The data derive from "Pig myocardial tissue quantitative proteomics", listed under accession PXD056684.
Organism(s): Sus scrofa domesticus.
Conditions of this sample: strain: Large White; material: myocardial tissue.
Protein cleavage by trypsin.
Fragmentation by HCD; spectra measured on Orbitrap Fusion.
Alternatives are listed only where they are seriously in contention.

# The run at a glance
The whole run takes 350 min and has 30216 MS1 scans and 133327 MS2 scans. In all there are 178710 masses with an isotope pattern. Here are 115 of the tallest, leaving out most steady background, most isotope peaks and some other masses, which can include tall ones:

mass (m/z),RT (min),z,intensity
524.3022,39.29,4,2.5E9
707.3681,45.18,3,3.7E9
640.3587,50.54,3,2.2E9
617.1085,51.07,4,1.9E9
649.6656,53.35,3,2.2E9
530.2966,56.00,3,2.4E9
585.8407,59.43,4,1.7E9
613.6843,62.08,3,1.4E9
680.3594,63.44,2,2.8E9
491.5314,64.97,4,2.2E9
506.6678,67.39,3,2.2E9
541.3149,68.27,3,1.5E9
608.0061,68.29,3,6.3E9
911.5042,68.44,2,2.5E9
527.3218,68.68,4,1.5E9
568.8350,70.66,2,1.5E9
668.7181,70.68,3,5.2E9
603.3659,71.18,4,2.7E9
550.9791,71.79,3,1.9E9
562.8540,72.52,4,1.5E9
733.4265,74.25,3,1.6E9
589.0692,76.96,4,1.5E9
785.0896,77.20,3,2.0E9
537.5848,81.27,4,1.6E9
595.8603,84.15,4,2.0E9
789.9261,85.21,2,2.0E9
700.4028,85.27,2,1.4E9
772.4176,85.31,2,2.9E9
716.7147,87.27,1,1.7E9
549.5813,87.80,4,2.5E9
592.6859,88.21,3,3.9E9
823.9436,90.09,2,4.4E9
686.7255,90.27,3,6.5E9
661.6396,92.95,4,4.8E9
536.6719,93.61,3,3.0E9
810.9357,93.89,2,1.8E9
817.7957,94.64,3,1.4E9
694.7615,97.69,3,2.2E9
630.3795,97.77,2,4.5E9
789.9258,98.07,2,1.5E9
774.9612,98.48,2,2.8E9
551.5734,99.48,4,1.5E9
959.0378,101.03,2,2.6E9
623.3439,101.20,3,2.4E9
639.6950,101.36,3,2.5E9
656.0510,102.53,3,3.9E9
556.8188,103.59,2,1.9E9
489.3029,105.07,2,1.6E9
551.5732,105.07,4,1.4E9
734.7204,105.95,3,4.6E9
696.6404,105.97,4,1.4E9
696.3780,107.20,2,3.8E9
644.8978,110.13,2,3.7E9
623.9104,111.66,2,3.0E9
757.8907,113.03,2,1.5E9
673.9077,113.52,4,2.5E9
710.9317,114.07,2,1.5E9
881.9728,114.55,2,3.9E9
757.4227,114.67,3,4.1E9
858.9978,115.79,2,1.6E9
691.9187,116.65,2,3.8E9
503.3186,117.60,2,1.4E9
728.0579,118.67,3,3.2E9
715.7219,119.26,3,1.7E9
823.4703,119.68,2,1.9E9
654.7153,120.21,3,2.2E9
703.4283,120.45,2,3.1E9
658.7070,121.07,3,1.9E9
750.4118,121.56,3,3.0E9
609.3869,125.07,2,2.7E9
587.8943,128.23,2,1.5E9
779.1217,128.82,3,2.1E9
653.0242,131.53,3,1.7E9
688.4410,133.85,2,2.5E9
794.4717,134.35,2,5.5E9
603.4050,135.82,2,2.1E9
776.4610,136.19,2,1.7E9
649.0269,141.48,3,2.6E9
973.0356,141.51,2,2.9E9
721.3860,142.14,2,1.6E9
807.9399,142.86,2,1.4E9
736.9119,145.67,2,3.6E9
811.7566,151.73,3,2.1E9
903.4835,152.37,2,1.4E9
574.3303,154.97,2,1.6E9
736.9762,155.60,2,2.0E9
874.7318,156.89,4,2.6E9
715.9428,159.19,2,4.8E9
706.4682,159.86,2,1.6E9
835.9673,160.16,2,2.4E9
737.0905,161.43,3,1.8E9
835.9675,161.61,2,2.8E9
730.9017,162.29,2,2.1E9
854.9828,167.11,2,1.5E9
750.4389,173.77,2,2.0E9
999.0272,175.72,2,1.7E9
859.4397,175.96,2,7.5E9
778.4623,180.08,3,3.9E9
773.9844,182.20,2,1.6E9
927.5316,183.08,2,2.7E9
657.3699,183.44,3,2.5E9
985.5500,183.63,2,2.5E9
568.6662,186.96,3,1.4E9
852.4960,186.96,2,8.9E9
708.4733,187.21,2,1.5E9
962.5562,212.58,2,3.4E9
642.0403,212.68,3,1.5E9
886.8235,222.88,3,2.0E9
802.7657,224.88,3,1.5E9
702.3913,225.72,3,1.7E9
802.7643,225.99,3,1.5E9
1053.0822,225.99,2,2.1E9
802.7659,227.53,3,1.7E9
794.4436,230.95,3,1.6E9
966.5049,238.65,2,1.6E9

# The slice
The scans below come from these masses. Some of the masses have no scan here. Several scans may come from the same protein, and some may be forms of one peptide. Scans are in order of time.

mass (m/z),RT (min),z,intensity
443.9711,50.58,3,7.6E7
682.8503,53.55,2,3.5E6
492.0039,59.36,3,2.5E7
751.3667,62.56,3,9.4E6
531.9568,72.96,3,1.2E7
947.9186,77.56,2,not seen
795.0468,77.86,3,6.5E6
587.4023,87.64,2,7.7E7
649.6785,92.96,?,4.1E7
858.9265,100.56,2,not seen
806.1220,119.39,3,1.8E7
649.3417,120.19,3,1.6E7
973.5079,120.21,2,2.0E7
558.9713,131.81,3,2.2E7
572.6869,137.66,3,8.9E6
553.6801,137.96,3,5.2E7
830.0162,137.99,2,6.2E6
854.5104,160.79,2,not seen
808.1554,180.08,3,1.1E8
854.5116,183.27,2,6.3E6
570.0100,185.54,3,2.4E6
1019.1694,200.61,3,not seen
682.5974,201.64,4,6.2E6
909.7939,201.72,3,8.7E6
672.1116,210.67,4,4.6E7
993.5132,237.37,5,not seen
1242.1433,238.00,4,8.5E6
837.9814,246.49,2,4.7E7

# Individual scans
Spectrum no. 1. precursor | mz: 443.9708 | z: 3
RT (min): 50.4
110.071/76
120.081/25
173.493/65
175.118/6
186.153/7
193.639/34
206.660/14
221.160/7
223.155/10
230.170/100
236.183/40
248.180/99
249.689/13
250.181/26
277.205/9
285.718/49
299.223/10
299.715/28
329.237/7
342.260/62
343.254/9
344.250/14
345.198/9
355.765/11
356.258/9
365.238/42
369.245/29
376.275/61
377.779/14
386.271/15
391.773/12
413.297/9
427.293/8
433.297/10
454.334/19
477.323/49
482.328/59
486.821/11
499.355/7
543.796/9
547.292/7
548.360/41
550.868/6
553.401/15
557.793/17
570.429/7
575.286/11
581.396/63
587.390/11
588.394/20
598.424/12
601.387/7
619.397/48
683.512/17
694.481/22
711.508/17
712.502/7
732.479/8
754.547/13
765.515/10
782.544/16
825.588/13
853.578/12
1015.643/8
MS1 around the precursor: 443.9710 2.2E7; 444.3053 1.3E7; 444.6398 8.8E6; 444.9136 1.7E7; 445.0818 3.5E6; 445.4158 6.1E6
Fragment assignments: 376.275 (y1), 477.323 (y2), 548.360 (y3), 619.397 (y4), 732.479 (y5), 386.271 (b1), 193.639 (b1++), 499.355 (b2), 250.181 (b2++), 598.424 (b3), 299.715 (b3++), 711.508 (b4), 356.258 (b4++), 782.544 (b5), 391.773 (b5++), 853.578 (b6), 427.293 (b6++), 601.387 (y4-H2O), 482.328 (b2-NH3), 581.396 (b3-NH3), 694.481 (b4-NH3), 765.515 (b5-NH3), 570.429 (a3), 683.512 (a4), 754.547 (a5), 825.588 (a6), 230.170 (whole tag)
Interpretation: (tmt)-RLVIAATK(tmt) (0.99)
Protein: Titin (A0A8D1CN76)

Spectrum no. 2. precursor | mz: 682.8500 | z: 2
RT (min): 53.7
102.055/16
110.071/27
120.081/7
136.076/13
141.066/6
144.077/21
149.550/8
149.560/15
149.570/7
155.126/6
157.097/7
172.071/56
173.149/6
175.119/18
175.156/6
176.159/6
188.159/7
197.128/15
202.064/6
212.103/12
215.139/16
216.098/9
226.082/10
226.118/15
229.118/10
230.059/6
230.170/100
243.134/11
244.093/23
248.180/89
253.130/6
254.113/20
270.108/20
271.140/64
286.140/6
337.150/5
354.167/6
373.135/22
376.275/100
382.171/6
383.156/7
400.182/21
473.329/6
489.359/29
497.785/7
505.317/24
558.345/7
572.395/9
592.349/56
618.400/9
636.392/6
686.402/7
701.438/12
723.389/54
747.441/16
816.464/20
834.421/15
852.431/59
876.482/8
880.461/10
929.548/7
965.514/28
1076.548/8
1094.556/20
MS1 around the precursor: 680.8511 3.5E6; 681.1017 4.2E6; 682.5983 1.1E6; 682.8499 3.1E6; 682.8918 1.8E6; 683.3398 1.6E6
Fragment assignments: 376.275 (y1), 505.317 (y2), 592.349 (y3), 723.389 (y4), 852.431 (y5), 965.514 (y6), 1094.556 (y7), 172.071 (b2), 271.140 (b3), 400.182 (b4), 834.421 (y5-H2O), 1076.548 (y7-H2O), 253.130 (b3-H2O), 254.113 (b3-NH3), 382.171 (b4-H2O), 383.156 (b4-NH3), 144.077 (a2), 157.097 (internal GV), 215.139 (internal EI-CO), 229.118 (internal VE), 243.134 (internal EI), 286.140 (internal GVE), 102.055 (imm(E)), 230.170 (whole tag)
Interpretation: NGVEIEMSEK(tmt) (0.99)
Protein: Titin (A0A8D1CN76)

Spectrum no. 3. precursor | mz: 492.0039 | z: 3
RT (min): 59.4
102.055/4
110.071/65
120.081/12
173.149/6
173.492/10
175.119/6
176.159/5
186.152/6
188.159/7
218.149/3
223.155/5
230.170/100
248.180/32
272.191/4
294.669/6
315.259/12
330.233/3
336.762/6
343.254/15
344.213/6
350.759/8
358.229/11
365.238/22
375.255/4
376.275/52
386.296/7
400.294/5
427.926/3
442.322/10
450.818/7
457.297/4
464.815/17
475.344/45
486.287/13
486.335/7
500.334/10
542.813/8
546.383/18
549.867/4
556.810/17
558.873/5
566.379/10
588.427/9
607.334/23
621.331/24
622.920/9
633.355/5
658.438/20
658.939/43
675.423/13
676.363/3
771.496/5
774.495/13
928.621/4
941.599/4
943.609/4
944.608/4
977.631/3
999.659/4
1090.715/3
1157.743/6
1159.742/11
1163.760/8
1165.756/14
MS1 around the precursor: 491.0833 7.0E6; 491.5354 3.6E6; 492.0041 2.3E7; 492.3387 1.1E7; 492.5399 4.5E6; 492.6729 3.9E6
Fragment assignments: 376.275 (y1), 475.344 (y2), 546.383 (y3), 675.423 (y4), 774.495 (y5), 566.379 (y6++), 343.254 (b1), 350.759 (b2++), 400.294 (b3++), 928.621 (b4), 464.815 (b4++), 999.659 (b5), 500.334 (b5++), 549.867 (b6++), 315.259 (a1), 102.055 (imm(E)), 230.170 (whole tag)
Interpretation: (tmt)-LK(tmt)VEAVK(tmt) (0.99)
Protein: Titin (A0A8D1CN76)

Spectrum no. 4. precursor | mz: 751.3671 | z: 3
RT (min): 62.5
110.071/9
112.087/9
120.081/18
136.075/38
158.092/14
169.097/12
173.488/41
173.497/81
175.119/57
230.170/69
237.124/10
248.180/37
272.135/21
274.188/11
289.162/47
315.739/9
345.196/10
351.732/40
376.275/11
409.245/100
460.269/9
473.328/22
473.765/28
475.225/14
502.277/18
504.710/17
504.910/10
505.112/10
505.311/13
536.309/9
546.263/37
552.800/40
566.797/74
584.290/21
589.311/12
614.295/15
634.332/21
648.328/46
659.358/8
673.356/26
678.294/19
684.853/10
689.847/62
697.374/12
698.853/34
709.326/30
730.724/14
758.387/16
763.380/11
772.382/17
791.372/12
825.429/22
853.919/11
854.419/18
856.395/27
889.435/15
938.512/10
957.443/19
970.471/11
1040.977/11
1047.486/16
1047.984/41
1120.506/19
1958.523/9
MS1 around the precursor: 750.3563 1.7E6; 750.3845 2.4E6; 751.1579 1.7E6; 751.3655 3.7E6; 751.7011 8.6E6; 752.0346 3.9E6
Fragment assignments: 175.119 (y1), 289.162 (y2), 475.225 (y4), 546.263 (y5), 709.326 (y6), 856.395 (y7), 957.443 (y8), 1120.506 (y9), 351.732 (b2++), 409.245 (b3++), 473.765 (b4++), 502.277 (b5++), 566.797 (b6++), 648.328 (b7++), 698.853 (b8++), 772.382 (b9++), 853.919 (b10++), 889.435 (b11++), 158.092 (y1-NH3), 272.135 (y2-NH3), 689.847 (b8-H2O++), 763.380 (b9-H2O++), 112.087 (imm(R-NH3)), 120.081 (imm(F)), 136.075 (imm(Y)), 230.170 (whole tag), 854.419 (b10++ isotope)
Interpretation: (tmt)-K(tmt)DDEGEYTFYAGENR (0.99)
Protein: Titin (A0A8D1CN76)

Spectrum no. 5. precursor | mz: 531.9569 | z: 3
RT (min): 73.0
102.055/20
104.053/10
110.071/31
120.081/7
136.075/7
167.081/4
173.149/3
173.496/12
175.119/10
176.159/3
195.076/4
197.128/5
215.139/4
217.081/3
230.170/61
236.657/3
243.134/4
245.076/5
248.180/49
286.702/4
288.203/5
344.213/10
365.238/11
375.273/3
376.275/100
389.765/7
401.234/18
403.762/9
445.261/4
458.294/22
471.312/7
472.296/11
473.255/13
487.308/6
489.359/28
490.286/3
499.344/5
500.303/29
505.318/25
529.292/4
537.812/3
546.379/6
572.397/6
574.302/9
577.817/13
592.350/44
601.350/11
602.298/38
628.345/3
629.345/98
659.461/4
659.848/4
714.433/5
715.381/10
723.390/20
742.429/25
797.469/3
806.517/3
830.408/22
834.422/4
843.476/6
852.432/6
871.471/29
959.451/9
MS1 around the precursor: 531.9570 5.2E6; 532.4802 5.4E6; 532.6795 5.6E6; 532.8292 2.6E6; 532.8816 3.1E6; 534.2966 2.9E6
Compared with scan 2, this peptide measures about 229.16 Da heavier. The peaks in common include that scan's y1, y2, y3, y4 and y5. Moved by the same mass: scan 2's b2 to 401.234, b3 to 500.303, b4 to 629.345.
Fragment assignments: 376.275 (y1), 505.318 (y2), 592.350 (y3), 723.390 (y4), 852.432 (y5), 344.213 (b1), 401.234 (b2), 500.303 (b3), 629.345 (b4), 742.429 (b5), 871.471 (b6), 487.308 (y2-H2O), 834.422 (y5-H2O), 601.350 (a4), 714.433 (a5), 843.476 (a6), 215.139 (internal EI-CO), 217.081 (internal SE), 243.134 (internal EI), 102.055 (imm(E)), 104.053 (imm(M)), 230.170 (whole tag)
Interpretation: (tmt)-NGVEIEMSEK(tmt) (0.99)
Protein: Titin (A0A8D1CN76)

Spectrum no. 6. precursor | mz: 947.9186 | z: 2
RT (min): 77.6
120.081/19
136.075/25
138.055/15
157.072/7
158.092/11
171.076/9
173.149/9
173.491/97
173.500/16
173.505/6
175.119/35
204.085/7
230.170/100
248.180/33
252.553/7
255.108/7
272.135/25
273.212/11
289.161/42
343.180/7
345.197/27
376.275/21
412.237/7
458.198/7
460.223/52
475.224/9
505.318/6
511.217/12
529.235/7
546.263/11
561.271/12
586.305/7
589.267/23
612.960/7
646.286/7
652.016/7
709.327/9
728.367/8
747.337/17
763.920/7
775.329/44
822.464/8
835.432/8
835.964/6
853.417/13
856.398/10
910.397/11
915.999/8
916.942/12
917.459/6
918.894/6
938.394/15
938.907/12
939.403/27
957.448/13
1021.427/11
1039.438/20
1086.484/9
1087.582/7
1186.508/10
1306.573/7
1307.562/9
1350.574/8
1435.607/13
Relative to scan 4, this peptide measures about 357.26 Da lighter. Shared peaks include scan 4's y1, y2, y4, y5, y6, y7 and y8.
Fragment assignments: 175.119 (y1), 289.161 (y2), 475.224 (y4), 546.263 (y5), 709.327 (y6), 856.398 (y7), 957.448 (y8), 1306.573 (y11), 1435.607 (y12), 345.197 (b1), 460.223 (b2), 589.267 (b3), 646.286 (b4), 775.329 (b5), 938.394 (b6), 1039.438 (b7), 1186.508 (b8), 158.092 (y1-NH3), 272.135 (y2-NH3), 458.198 (y4-NH3), 529.235 (y5-NH3), 1021.427 (b7-H2O), 561.271 (a3), 747.337 (a5), 910.397 (a6), 938.907 (p-H2O++), 939.403 (p-NH3++), 120.081 (imm(F)), 136.075 (imm(Y)), 230.170 (whole tag)
Interpretation: (tmt)-DDEGEYTFYAGENR (0.99)
Protein: Titin (A0A8D1CN76)

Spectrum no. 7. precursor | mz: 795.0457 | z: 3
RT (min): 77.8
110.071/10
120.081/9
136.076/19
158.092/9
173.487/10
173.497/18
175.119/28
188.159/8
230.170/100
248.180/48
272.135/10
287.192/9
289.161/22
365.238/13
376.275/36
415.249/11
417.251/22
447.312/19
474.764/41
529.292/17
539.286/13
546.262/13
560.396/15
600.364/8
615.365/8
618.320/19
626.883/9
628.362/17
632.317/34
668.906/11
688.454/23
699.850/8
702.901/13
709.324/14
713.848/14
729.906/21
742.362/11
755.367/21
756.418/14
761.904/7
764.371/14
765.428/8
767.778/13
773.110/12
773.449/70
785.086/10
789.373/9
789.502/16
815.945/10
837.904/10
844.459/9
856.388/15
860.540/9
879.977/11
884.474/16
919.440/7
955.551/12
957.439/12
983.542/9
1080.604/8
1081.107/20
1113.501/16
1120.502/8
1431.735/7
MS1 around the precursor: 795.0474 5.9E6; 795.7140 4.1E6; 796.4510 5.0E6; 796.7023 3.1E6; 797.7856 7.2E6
Compared with scan 4, this peptide measures about 131.04 Da heavier. The peaks in common include that scan's y1, y2, y5, y6, y7, y8 and y9. Moved by the same mass, divided by the ion's charge: scan 4's b2++ to 417.251 (b3++ here), b3++ to 474.764 (b4++ here), b4++ to 539.286 (b5++ here), b6++ to 632.317 (b7++ here), b7++ to 713.848 (b8++ here).
Fragment assignments: 175.119 (y1), 289.161 (y2), 546.262 (y5), 709.324 (y6), 856.388 (y7), 957.439 (y8), 1120.502 (y9), 417.251 (b3++), 474.764 (b4++), 539.286 (b5++), 632.317 (b7++), 713.848 (b8++), 764.371 (b9++), 837.904 (b10++), 919.440 (b11++), 158.092 (y1-NH3), 272.135 (y2-NH3), 755.367 (b9-H2O++), 789.373 (p-NH3+++), 120.081 (imm(F)), 136.076 (imm(Y)), 230.170 (whole tag)
Interpretation: (tmt)-MK(tmt)DDEGEYTFYAGENR (0.99)
Protein: Titin (A0A8D1CN76)

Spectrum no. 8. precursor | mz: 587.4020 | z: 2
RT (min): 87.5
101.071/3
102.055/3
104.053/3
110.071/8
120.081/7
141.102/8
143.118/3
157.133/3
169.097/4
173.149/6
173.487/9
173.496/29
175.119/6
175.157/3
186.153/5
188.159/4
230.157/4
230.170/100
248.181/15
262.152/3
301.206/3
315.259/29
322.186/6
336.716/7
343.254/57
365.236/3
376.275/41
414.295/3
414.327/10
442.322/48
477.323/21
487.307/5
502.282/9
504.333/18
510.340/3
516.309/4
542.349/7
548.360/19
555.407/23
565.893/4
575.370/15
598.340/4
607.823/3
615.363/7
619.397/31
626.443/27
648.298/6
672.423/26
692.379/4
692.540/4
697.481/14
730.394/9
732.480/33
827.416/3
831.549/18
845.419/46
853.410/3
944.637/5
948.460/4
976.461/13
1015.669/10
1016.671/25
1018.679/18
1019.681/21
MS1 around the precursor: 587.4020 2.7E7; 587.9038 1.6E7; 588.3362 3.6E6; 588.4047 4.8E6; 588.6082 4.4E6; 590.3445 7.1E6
Relative to scan 1, this peptide measures about 156.10 Da lighter. Recurring here: that scan's y1, y2, y3, y4 and y5. Shifted by that mass: that scan's b2 to 343.254 (b1 here), b3 to 442.322 (b2 here), b4 to 555.407 (b3 here), b5 to 626.443 (b4 here), b6 to 697.481 (b5 here).
Fragment assignments: 376.275 (y1), 477.323 (y2), 548.360 (y3), 619.397 (y4), 732.480 (y5), 831.549 (y6), 343.254 (b1), 442.322 (b2), 555.407 (b3), 626.443 (b4), 697.481 (b5), 315.259 (a1), 414.327 (a2), 230.170 (whole tag)
Interpretation: (tmt)-LVIAATK(tmt) (0.99)
Protein: Titin (A0A8D1CN76)

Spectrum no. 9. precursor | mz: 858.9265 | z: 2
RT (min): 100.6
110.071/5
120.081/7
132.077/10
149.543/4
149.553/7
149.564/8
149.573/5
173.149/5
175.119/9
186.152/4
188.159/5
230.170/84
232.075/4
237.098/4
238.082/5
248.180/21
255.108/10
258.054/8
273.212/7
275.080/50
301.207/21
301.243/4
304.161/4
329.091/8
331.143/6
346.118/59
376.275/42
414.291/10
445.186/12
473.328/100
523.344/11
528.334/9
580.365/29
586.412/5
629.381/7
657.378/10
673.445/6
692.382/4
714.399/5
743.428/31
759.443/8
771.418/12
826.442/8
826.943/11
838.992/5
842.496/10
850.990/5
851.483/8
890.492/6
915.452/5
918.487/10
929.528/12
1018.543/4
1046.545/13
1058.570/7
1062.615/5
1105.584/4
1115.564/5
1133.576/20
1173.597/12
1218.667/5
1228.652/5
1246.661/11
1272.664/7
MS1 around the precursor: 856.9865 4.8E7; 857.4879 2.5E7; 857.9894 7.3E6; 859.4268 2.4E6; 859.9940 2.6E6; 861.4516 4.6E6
Fragment assignments: 376.275 (y1), 523.344 (y2), 580.365 (y3), 743.428 (y4), 842.496 (y5), 929.528 (y6), 1058.570 (y7), 1173.597 (y8), 1272.664 (y9), 275.080 (b2), 346.118 (b3), 445.186 (b4), 258.054 (b2-NH3), 329.091 (b3-NH3), 331.143 (internal C(cam)AV), 120.081 (imm(F)), 230.170 (whole tag)
Interpretation: NC(cam)AVVDESVYGFK(tmt) (0.99)
Protein: Titin (A0A8D1CN76)

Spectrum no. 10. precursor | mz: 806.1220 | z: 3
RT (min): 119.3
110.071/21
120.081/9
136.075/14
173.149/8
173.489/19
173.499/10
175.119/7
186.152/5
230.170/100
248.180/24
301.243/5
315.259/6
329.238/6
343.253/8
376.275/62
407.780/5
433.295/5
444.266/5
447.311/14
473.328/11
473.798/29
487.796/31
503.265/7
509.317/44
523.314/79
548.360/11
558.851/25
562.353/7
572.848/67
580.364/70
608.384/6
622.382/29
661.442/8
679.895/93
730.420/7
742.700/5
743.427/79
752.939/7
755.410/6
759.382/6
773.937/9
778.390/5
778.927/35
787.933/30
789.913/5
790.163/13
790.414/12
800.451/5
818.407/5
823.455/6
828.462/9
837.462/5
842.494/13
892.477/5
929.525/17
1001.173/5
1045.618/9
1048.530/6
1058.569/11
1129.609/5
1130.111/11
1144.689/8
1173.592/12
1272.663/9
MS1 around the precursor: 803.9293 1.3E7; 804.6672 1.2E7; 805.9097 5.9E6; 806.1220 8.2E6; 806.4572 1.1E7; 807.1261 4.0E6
Relative to scan 9, this peptide measures about 699.51 Da heavier. Recurring here: that scan's y1, y3, y4, y5, y6, y7, y8 and y9. Moved by the same mass: that scan's b3 to 1045.618 (b5 here), b4 to 1144.689 (b6 here).
Fragment assignments: 376.275 (y1), 580.364 (y3), 743.427 (y4), 842.494 (y5), 929.525 (y6), 1058.569 (y7), 1173.592 (y8), 1272.663 (y9), 343.253 (b1), 407.780 (b3++), 487.796 (b4++), 1045.618 (b5), 523.314 (b5++), 1144.689 (b6), 572.848 (b6++), 622.382 (b7++), 679.895 (b8++), 787.933 (b10++), 837.462 (b11++), 562.353 (y3-H2O), 778.927 (b10-H2O++), 828.462 (b11-H2O++), 315.259 (a1), 800.451 (p-NH3+++), 120.081 (imm(F)), 136.075 (imm(Y)), 230.170 (whole tag)
Interpretation: (tmt)-IK(tmt)NC(cam)AVVDESVYGFK(tmt) (0.99)
Protein: Titin (A0A8D1CN76)

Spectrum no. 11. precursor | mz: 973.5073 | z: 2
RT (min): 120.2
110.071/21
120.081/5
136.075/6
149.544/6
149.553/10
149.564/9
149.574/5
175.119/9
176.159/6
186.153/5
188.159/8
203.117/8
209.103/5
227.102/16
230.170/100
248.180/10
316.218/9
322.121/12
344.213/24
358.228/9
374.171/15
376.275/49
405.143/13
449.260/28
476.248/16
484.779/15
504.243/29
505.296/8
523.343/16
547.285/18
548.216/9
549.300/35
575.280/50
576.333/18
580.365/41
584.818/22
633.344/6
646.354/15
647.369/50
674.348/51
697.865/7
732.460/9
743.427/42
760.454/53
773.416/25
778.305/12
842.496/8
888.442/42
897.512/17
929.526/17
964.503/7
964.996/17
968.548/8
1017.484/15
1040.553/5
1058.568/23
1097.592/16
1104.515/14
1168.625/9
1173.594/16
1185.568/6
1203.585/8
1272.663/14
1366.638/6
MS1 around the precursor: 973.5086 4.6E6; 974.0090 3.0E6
Against scan 9, the neutral mass is about 229.16 Da heavier. Shared peaks include scan 9's y2, y3, y4, y5, y6, y7, y8 and y9. Shifted by that mass: scan 9's b2 to 504.243, b3 to 575.280, b4 to 674.348.
Fragment assignments: 376.275 (y1), 523.343 (y2), 580.365 (y3), 743.427 (y4), 842.496 (y5), 929.526 (y6), 1058.568 (y7), 1173.594 (y8), 1272.663 (y9), 344.213 (b1), 504.243 (b2), 575.280 (b3), 674.348 (b4), 773.416 (b5), 888.442 (b6), 1017.484 (b7), 1104.515 (b8), 1203.585 (b9), 1366.638 (b10), 1040.553 (y7-H2O), 1185.568 (b9-H2O), 316.218 (a1), 476.248 (a2), 547.285 (a3), 646.354 (a4), 964.503 (p-H2O++), 964.996 (p-NH3++), 120.081 (imm(F)), 136.075 (imm(Y)), 230.170 (whole tag)
Interpretation: (tmt)-NC(cam)AVVDESVYGFK(tmt) (0.99)
Protein: Titin (A0A8D1CN76)

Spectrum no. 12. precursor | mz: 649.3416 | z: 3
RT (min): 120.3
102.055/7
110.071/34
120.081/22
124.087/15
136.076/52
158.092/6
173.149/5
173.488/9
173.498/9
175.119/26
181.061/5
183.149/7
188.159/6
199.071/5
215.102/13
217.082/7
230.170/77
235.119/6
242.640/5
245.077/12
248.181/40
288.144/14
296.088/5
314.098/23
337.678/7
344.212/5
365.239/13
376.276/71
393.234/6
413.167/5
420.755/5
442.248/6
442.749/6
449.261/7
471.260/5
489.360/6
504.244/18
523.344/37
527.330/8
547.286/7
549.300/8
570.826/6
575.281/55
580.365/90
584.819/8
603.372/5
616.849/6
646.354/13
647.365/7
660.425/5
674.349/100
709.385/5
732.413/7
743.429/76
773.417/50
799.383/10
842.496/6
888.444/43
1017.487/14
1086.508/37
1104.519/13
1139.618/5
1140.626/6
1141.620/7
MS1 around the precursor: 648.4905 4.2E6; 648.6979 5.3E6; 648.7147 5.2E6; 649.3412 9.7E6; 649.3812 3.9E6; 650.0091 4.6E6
Same neutral mass as scan 11, in a different charge state and at about the same time. Recurring here: scan 11's b6, b7, b8, y1, y2, y3, y4 and y5.
Fragment assignments: 376.276 (y1), 523.344 (y2), 580.365 (y3), 743.429 (y4), 842.496 (y5), 344.212 (b1), 504.244 (b2), 575.281 (b3), 674.349 (b4), 773.417 (b5), 888.444 (b6), 1017.487 (b7), 1104.519 (b8), 1086.508 (b8-H2O), 547.286 (a3), 646.354 (a4), 199.071 (internal ES-H2O), 215.102 (internal VD), 217.082 (internal ES), 245.077 (internal DE), 102.055 (imm(E)), 120.081 (imm(F)), 136.076 (imm(Y)), 230.170 (whole tag)
Interpretation: (tmt)-NC(cam)AVVDESVYGFK(tmt) (0.99)
Protein: Titin (A0A8D1CN76)

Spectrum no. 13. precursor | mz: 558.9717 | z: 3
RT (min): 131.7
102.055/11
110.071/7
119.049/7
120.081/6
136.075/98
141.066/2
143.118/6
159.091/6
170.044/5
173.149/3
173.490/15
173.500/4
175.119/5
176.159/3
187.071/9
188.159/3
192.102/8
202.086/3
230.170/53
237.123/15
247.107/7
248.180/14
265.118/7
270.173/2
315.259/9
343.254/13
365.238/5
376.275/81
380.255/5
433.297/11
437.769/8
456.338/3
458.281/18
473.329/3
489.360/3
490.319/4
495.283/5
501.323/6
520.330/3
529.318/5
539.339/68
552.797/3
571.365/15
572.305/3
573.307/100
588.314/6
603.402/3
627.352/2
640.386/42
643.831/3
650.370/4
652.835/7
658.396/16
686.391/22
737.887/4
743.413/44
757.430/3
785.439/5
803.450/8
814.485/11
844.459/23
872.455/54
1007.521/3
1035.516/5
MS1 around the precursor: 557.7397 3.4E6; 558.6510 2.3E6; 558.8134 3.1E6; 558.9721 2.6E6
Fragment assignments: 376.275 (y1), 539.339 (y2), 270.173 (y2++), 640.386 (y3), 803.450 (y4), 343.254 (b1), 458.281 (b2), 573.307 (b3), 686.391 (b4), 743.413 (b5), 872.455 (b6), 1035.516 (b7), 785.439 (y4-H2O), 315.259 (a1), 658.396 (a4), 844.459 (a6), 1007.521 (a7), 187.071 (internal GE), 237.123 (internal YT-CO), 247.107 (internal YT-H2O), 265.118 (internal YT), 102.055 (imm(E)), 136.075 (imm(Y)), 230.170 (whole tag)
Interpretation: (tmt)-LDDIGEYTYK(tmt) (0.99)
Protein: Titin (A0A8D1CN76)

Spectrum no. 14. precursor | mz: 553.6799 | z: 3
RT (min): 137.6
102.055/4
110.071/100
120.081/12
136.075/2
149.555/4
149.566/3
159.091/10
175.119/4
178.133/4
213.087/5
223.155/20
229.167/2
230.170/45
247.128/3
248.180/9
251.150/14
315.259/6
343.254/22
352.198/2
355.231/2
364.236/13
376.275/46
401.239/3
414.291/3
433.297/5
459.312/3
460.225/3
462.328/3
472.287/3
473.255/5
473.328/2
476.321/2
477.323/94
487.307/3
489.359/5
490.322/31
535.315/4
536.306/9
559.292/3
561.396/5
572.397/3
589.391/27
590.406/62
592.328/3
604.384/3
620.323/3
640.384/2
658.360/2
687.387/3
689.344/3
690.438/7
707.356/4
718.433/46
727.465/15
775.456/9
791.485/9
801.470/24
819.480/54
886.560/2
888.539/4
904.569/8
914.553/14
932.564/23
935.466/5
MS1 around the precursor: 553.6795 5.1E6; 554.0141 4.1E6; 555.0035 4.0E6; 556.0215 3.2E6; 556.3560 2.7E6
Fragment assignments: 376.275 (y1), 477.323 (y2), 590.406 (y3), 727.465 (y4), 364.236 (y4++), 343.254 (b1), 490.322 (b2), 589.391 (b3), 718.433 (b4), 819.480 (b5), 932.564 (b6), 535.315 (b7++), 459.312 (y2-H2O), 572.397 (y3-H2O), 355.231 (y4-H2O++), 801.470 (b5-H2O), 914.553 (b6-H2O), 315.259 (a1), 462.328 (a2), 561.396 (a3), 690.438 (a4), 791.485 (a5), 904.569 (a6), 223.155 (internal LH-CO), 251.150 (internal LH), 352.198 (internal TLH), 102.055 (imm(E)), 110.071 (imm(H)), 120.081 (imm(F)), 230.170 (whole tag)
Interpretation: (tmt)-LFVETLHITK(tmt) (0.99)
Protein: Titin (A0A8D1CN76)

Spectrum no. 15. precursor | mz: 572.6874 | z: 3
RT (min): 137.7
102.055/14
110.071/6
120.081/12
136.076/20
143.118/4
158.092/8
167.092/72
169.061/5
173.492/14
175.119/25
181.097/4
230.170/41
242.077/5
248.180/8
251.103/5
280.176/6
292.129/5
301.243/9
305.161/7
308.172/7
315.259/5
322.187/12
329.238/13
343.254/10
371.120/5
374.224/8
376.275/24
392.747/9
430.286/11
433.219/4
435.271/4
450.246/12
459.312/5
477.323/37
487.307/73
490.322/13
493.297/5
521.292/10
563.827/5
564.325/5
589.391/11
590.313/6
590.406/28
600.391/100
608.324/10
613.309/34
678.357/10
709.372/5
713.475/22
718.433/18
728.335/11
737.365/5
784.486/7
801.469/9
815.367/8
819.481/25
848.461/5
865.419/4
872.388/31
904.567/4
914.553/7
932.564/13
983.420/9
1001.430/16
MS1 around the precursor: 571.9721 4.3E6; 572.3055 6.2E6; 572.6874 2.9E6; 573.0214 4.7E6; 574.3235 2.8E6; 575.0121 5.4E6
Compared with scan 14, the neutral mass is about 57.02 Da heavier. Shared peaks include scan 14's b2, b3, b4, b5, b6, y1, y2 and y3. Shifted by that mass, divided by the ion's charge: that scan's b7++ to 563.827, y4 to 784.486, y4++ to 392.747.
Fragment assignments: 376.275 (y1), 477.323 (y2), 590.406 (y3), 784.486 (y4), 392.747 (y4++), 343.254 (b1), 490.322 (b2), 589.391 (b3), 718.433 (b4), 819.481 (b5), 932.564 (b6), 563.827 (b7++), 459.312 (y2-H2O), 801.469 (b5-H2O), 914.553 (b6-H2O), 315.259 (a1), 904.567 (a6), 102.055 (imm(E)), 110.071 (imm(H)), 120.081 (imm(F)), 230.170 (whole tag), 564.325 (b7++ isotope)
Interpretation: (tmt)-LFVETLH(cam)ITK(tmt) (0.90)
Protein: Titin (A0A8D1CN76)

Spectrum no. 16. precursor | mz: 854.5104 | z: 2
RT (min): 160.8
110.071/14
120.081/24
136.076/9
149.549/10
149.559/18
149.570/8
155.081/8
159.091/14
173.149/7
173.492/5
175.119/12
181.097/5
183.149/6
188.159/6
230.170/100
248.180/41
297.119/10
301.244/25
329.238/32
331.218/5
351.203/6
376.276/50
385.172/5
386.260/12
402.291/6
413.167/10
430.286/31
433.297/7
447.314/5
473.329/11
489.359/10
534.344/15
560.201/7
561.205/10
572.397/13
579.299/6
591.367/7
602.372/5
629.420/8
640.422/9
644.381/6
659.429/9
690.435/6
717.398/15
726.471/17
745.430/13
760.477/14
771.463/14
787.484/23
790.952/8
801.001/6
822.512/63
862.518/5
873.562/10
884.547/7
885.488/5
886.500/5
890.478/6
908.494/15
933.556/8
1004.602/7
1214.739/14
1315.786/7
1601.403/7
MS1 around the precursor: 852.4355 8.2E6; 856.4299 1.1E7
Fragment assignments: 376.276 (y1), 489.359 (y2), 329.238 (b1), 430.286 (b2), 640.422 (b4), 771.463 (b5), 884.547 (b6), 572.397 (y3-CH4SO), 659.429 (y4-CH4SO), 760.477 (y5-CH4SO), 873.562 (y6-CH4SO), 1004.602 (y7-CH4SO), 1214.739 (y9-CH4SO), 1315.786 (y10-CH4SO), 301.244 (a1), 402.291 (a2), 822.512 (p-CH4SO++), 230.170 (whole tag)
Interpretation: (tmt)-VTPIMITSM(ox)LK(tmt) (0.99)
Protein: Titin (A0A8D1CN76)

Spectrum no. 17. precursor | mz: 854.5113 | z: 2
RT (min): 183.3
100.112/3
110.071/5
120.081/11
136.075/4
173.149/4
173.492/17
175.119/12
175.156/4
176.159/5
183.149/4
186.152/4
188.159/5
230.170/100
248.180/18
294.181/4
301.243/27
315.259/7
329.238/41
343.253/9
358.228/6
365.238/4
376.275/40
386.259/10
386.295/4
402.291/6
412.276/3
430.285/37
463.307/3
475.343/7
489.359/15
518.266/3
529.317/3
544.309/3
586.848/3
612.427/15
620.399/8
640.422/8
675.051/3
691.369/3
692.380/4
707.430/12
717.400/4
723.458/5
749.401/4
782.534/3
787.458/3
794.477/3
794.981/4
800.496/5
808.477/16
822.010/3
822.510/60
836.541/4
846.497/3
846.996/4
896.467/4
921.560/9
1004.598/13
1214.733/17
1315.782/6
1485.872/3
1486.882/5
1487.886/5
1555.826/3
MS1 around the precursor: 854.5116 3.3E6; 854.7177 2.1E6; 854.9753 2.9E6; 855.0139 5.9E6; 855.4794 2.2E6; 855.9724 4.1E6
Same precursor as scan 16, but 22 min later. A modification may sit on another residue here, which would move the fragments between the two sites. The peaks in common include scan 16's b1, b2, b4, y1 and y2.
Fragment assignments: 376.275 (y1), 489.359 (y2), 620.399 (y3), 707.430 (y4), 808.477 (y5), 921.560 (y6), 329.238 (b1), 430.285 (b2), 640.422 (b4), 787.458 (b5), 1004.598 (y7-CH4SO), 1214.733 (y9-CH4SO), 1315.782 (y10-CH4SO), 412.276 (b2-H2O), 723.458 (b5-CH4SO), 836.541 (b6-CH4SO), 301.243 (a1), 402.291 (a2), 612.427 (a4), 822.510 (p-CH4SO++), 230.170 (whole tag)
Interpretation: (tmt)-VTPIM(ox)ITSMLK(tmt) (0.99)
Protein: Titin (A0A8D1CN76)

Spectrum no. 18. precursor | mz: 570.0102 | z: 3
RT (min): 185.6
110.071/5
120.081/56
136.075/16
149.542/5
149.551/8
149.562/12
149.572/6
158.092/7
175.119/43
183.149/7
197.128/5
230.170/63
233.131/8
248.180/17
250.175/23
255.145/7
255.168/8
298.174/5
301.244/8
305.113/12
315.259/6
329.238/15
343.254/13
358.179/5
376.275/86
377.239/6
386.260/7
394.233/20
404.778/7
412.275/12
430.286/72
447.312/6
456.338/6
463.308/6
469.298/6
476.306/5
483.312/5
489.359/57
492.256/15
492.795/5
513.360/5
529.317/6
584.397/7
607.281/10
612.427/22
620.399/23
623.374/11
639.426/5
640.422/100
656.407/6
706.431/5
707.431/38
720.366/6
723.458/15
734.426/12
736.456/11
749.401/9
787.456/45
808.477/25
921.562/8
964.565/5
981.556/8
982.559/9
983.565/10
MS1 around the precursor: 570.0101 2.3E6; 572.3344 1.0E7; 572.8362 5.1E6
Same neutral mass as scan 17, at another charge, but 2 min later. Recurring here: scan 17's b4, b5, y1, y2, y3, y4, y5 and y6.
Fragment assignments: 376.275 (y1), 489.359 (y2), 620.399 (y3), 707.431 (y4), 808.477 (y5), 921.562 (y6), 329.238 (b1), 430.286 (b2), 640.422 (b4), 787.456 (b5), 412.275 (b2-H2O), 723.458 (b5-CH4SO), 301.244 (a1), 612.427 (a4), 358.179 (internal PIM(ox)), 230.170 (whole tag)
Interpretation: (tmt)-VTPIM(ox)ITSMLK(tmt) (0.99)
Protein: Titin (A0A8D1CN76)

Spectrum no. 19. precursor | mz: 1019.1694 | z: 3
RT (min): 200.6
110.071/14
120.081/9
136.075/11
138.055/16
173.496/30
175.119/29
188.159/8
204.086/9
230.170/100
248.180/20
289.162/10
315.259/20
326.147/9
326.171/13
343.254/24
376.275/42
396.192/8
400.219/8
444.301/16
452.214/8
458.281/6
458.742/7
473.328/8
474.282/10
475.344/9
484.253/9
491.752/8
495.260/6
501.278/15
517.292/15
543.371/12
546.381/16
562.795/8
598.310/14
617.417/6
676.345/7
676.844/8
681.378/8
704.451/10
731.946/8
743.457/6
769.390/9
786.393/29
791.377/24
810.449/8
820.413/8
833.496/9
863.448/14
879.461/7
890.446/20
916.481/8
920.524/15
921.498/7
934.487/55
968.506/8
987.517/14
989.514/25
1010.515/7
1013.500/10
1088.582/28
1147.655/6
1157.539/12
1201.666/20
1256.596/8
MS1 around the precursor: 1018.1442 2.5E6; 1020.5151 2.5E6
Fragment assignments: 175.119 (y1), 289.162 (y2), 343.254 (b1), 444.301 (b2), 543.371 (b3), 810.449 (b10++), 315.259 (a1), 120.081 (imm(F)), 136.075 (imm(Y)), 230.170 (whole tag)
Interpretation: (tmt)-LTVLNMMK(tmt)DDEGEYTFYAGENR selected as M+1 (0.55)
Protein: Titin (A0A8D1CN76), if the peptide is right

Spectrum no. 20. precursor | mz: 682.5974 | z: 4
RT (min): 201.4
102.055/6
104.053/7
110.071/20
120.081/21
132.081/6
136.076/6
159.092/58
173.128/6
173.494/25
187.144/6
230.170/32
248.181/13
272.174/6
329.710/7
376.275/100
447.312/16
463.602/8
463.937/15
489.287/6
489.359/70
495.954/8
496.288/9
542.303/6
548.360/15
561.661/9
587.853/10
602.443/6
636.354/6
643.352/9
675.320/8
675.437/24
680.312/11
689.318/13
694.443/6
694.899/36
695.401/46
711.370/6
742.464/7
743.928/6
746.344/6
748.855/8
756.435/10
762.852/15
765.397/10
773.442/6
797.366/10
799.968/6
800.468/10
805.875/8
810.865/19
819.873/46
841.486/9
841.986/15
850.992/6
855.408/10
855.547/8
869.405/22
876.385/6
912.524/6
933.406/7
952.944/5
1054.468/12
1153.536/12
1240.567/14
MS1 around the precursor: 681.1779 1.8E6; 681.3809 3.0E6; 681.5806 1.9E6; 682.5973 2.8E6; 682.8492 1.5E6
Fragment assignments: 376.275 (y1), 489.359 (y2), 675.437 (y3), 489.287 (b3), 636.354 (b4), 765.397 (b5), 1054.468 (b7), 1153.536 (b8), 1240.567 (b9), 689.318 (b10++), 762.852 (b11++), 819.873 (b12++), 869.405 (b13++), 329.710 (y3-NH3++), 680.312 (b10-H2O++), 810.865 (b12-H2O++), 952.944 (b15-NH3++), 102.055 (imm(E)), 104.053 (imm(M)), 110.071 (imm(H)), 120.081 (imm(F)), 159.092 (imm(W)), 230.170 (whole tag)
Interpretation: (tmt)-TASFEC(cam)EVSHFNVPSMWLK(tmt) (0.99)
Protein: Titin (A0A8D1CN76)

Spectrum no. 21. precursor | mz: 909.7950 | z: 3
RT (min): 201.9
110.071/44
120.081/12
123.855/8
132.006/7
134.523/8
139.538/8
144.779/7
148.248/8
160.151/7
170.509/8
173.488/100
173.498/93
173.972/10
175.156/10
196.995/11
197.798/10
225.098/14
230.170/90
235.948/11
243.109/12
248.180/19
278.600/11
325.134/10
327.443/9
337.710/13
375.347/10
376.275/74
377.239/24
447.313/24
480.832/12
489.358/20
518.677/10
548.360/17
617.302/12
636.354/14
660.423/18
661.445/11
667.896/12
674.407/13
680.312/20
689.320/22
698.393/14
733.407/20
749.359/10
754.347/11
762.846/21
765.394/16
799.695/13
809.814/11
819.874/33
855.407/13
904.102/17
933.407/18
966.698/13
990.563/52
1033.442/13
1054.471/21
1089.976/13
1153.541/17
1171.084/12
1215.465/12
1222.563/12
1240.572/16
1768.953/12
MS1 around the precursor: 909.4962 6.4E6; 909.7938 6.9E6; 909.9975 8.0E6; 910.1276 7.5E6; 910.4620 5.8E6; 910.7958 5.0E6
Same neutral mass as scan 20, at another charge. Shared peaks include scan 20's b7, b8, b9, b10++, b11++, b12++, y1 and y2.
Fragment assignments: 376.275 (y1), 489.358 (y2), 990.563 (y6), 636.354 (b4), 765.394 (b5), 1054.471 (b7), 1153.541 (b8), 1240.572 (b9), 689.320 (b10++), 762.846 (b11++), 819.874 (b12++), 1222.563 (b9-H2O), 680.312 (b10-H2O++), 110.071 (imm(H)), 120.081 (imm(F)), 230.170 (whole tag)
Interpretation: (tmt)-TASFEC(cam)EVSHFNVPSMWLK(tmt) (0.99)
Protein: Titin (A0A8D1CN76)

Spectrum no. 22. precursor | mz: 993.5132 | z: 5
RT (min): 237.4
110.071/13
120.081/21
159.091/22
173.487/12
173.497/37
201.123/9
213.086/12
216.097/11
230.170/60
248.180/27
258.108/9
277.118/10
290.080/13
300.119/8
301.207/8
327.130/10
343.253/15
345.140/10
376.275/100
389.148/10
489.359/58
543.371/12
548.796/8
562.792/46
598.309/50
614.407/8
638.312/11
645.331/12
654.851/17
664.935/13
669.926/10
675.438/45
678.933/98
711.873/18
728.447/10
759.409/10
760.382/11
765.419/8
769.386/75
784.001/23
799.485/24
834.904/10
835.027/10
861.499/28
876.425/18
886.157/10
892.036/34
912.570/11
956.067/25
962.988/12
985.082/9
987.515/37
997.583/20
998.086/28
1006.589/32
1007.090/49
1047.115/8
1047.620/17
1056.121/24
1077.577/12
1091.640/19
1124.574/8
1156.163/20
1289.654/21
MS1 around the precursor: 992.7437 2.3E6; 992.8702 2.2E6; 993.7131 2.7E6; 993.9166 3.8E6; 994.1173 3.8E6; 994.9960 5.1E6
Fragment assignments: 376.275 (y1), 489.359 (y2), 675.438 (y3), 861.499 (y5), 1077.577 (y7), 1289.654 (y9), 645.331 (y9++), 343.253 (b1), 543.371 (b3), 614.407 (b4), 728.447 (b6), 799.485 (b7), 912.570 (b8), 678.933 (b10++), 784.001 (b12++), 892.036 (b14++), 956.067 (b15++), 1006.589 (b16++), 1056.121 (b17++), 1091.640 (b18++), 1156.163 (b19++), 669.926 (b10-H2O++), 997.583 (b16-H2O++), 998.086 (b16-NH3++), 1047.115 (b17-H2O++), 1047.620 (b17-NH3++), 201.123 (internal TV), 213.086 (internal PD), 216.097 (internal SQ), 258.108 (internal QE), 277.118 (internal FE), 290.080 (internal EC(cam)), 300.119 (internal PDS), 327.130 (internal NPD), 345.140 (internal TDQ), 389.148 (internal C(cam)EV), 120.081 (imm(F)), 159.091 (imm(W)), 230.170 (whole tag), 1007.090 (b16++ isotope)
Interpretation: (tmt)-LTVAGGAISK(tmt)PLTDQTVAESQEAVFEC(cam)EVANPDSEGEWLK(tmt) (0.99)
Protein: Titin (A0A8D1CN76)

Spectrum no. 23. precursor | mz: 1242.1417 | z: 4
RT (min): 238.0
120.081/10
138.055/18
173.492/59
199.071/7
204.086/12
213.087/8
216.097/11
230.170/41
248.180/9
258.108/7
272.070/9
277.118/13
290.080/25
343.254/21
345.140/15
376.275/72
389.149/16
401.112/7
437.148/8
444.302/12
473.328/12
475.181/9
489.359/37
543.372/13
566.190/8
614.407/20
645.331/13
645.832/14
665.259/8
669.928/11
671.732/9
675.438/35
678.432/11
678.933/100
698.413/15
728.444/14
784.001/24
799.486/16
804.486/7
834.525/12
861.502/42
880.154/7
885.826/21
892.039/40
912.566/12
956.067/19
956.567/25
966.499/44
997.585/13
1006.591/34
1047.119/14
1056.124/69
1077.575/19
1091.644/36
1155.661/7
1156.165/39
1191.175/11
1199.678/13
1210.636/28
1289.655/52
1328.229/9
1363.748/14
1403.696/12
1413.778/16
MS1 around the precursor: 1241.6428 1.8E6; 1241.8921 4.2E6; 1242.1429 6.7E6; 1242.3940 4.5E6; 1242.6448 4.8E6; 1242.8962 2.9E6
Fragment assignments: 376.275 (y1), 489.359 (y2), 675.438 (y3), 804.486 (y4), 861.502 (y5), 1077.575 (y7), 1289.655 (y9), 645.331 (y9++), 1403.696 (y10), 343.254 (b1), 444.302 (b2), 543.372 (b3), 614.407 (b4), 728.444 (b6), 799.486 (b7), 912.566 (b8), 678.933 (b10++), 784.001 (b12++), 834.525 (b13++), 892.039 (b14++), 956.067 (b15++), 1006.591 (b16++), 1056.124 (b17++), 1091.644 (b18++), 1156.165 (b19++), 1199.678 (b20++), 1328.229 (b22++), 1363.748 (b23++), 669.928 (b10-H2O++), 997.585 (b16-H2O++), 1047.119 (b17-H2O++), 1191.175 (b20-NH3++), 213.087 (internal PD), 216.097 (internal SQ), 258.108 (internal QE), 272.070 (internal EC(cam)-H2O), 277.118 (internal FE), 290.080 (internal EC(cam)), 345.140 (internal TDQ), 389.149 (internal C(cam)EV), 437.148 (internal FEC(cam)), 566.190 (internal FEC(cam)E), 120.081 (imm(F)), 230.170 (whole tag), 645.832 (y9++ isotope), 956.567 (b15++ isotope)
Interpretation: (tmt)-LTVAGGAISK(tmt)PLTDQTVAESQEAVFEC(cam)EVANPDSEGEWLK(tmt) selected as M+2 (0.95)
Protein: Titin (A0A8D1CN76)

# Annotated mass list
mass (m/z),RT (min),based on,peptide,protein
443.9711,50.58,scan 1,(tmt)-RLVIAATK(tmt),Titin (A0A8D1CN76)
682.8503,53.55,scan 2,NGVEIEMSEK(tmt),Titin (A0A8D1CN76)
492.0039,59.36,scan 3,(tmt)-LK(tmt)VEAVK(tmt),Titin (A0A8D1CN76)
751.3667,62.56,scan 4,(tmt)-K(tmt)DDEGEYTFYAGENR,Titin (A0A8D1CN76)
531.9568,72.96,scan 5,(tmt)-NGVEIEMSEK(tmt),Titin (A0A8D1CN76)
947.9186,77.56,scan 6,(tmt)-DDEGEYTFYAGENR,Titin (A0A8D1CN76)
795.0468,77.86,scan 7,(tmt)-MK(tmt)DDEGEYTFYAGENR,Titin (A0A8D1CN76)
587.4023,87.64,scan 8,(tmt)-LVIAATK(tmt),Titin (A0A8D1CN76)
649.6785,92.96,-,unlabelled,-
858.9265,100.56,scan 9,NC(cam)AVVDESVYGFK(tmt),Titin (A0A8D1CN76)
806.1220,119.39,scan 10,(tmt)-IK(tmt)NC(cam)AVVDESVYGFK(tmt),Titin (A0A8D1CN76)
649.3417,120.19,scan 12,(tmt)-NC(cam)AVVDESVYGFK(tmt),Titin (A0A8D1CN76)
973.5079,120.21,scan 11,(tmt)-NC(cam)AVVDESVYGFK(tmt),Titin (A0A8D1CN76)
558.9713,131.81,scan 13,(tmt)-LDDIGEYTYK(tmt),Titin (A0A8D1CN76)
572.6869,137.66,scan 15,(tmt)-LFVETLH(cam)ITK(tmt),Titin (A0A8D1CN76)
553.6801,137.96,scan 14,(tmt)-LFVETLHITK(tmt),Titin (A0A8D1CN76)
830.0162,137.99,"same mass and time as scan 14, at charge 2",(tmt)-LFVETLHITK(tmt),Titin (A0A8D1CN76)
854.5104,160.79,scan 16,(tmt)-VTPIMITSM(ox)LK(tmt),Titin (A0A8D1CN76)
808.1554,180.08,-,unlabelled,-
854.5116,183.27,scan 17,(tmt)-VTPIM(ox)ITSMLK(tmt),Titin (A0A8D1CN76)
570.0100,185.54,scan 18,(tmt)-VTPIM(ox)ITSMLK(tmt),Titin (A0A8D1CN76)
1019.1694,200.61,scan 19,(tmt)-LTVLNMMK(tmt)DDEGEYTFYAGENR selected as M+1 (uncertain),"Titin (A0A8D1CN76), if the peptide is right"
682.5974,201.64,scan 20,(tmt)-TASFEC(cam)EVSHFNVPSMWLK(tmt),Titin (A0A8D1CN76)
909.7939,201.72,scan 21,(tmt)-TASFEC(cam)EVSHFNVPSMWLK(tmt),Titin (A0A8D1CN76)
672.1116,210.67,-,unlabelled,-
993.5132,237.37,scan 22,(tmt)-LTVAGGAISK(tmt)PLTDQTVAESQEAVFEC(cam)EVANPDSEGEWLK(tmt),Titin (A0A8D1CN76)
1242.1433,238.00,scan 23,(tmt)-LTVAGGAISK(tmt)PLTDQTVAESQEAVFEC(cam)EVANPDSEGEWLK(tmt) selected as M+2,Titin (A0A8D1CN76)
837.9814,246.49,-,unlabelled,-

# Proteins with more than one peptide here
- Scans 1, 2, 3, 4, 5, 6, 7, 8, 9, 10, 11, 12, 13, 14, 15, 16, 17, 18, 20, 21, 22 and 23: 14 peptides of Titin (A0A8D1CN76). These scans cover residues 2534-2549, 2554-2593, 2614-2631, 2641-2647, 2705-2719, 2816-2825, 2837-2865 and 2905-2915 of its 27023 residues. Scan 19 may belong here too.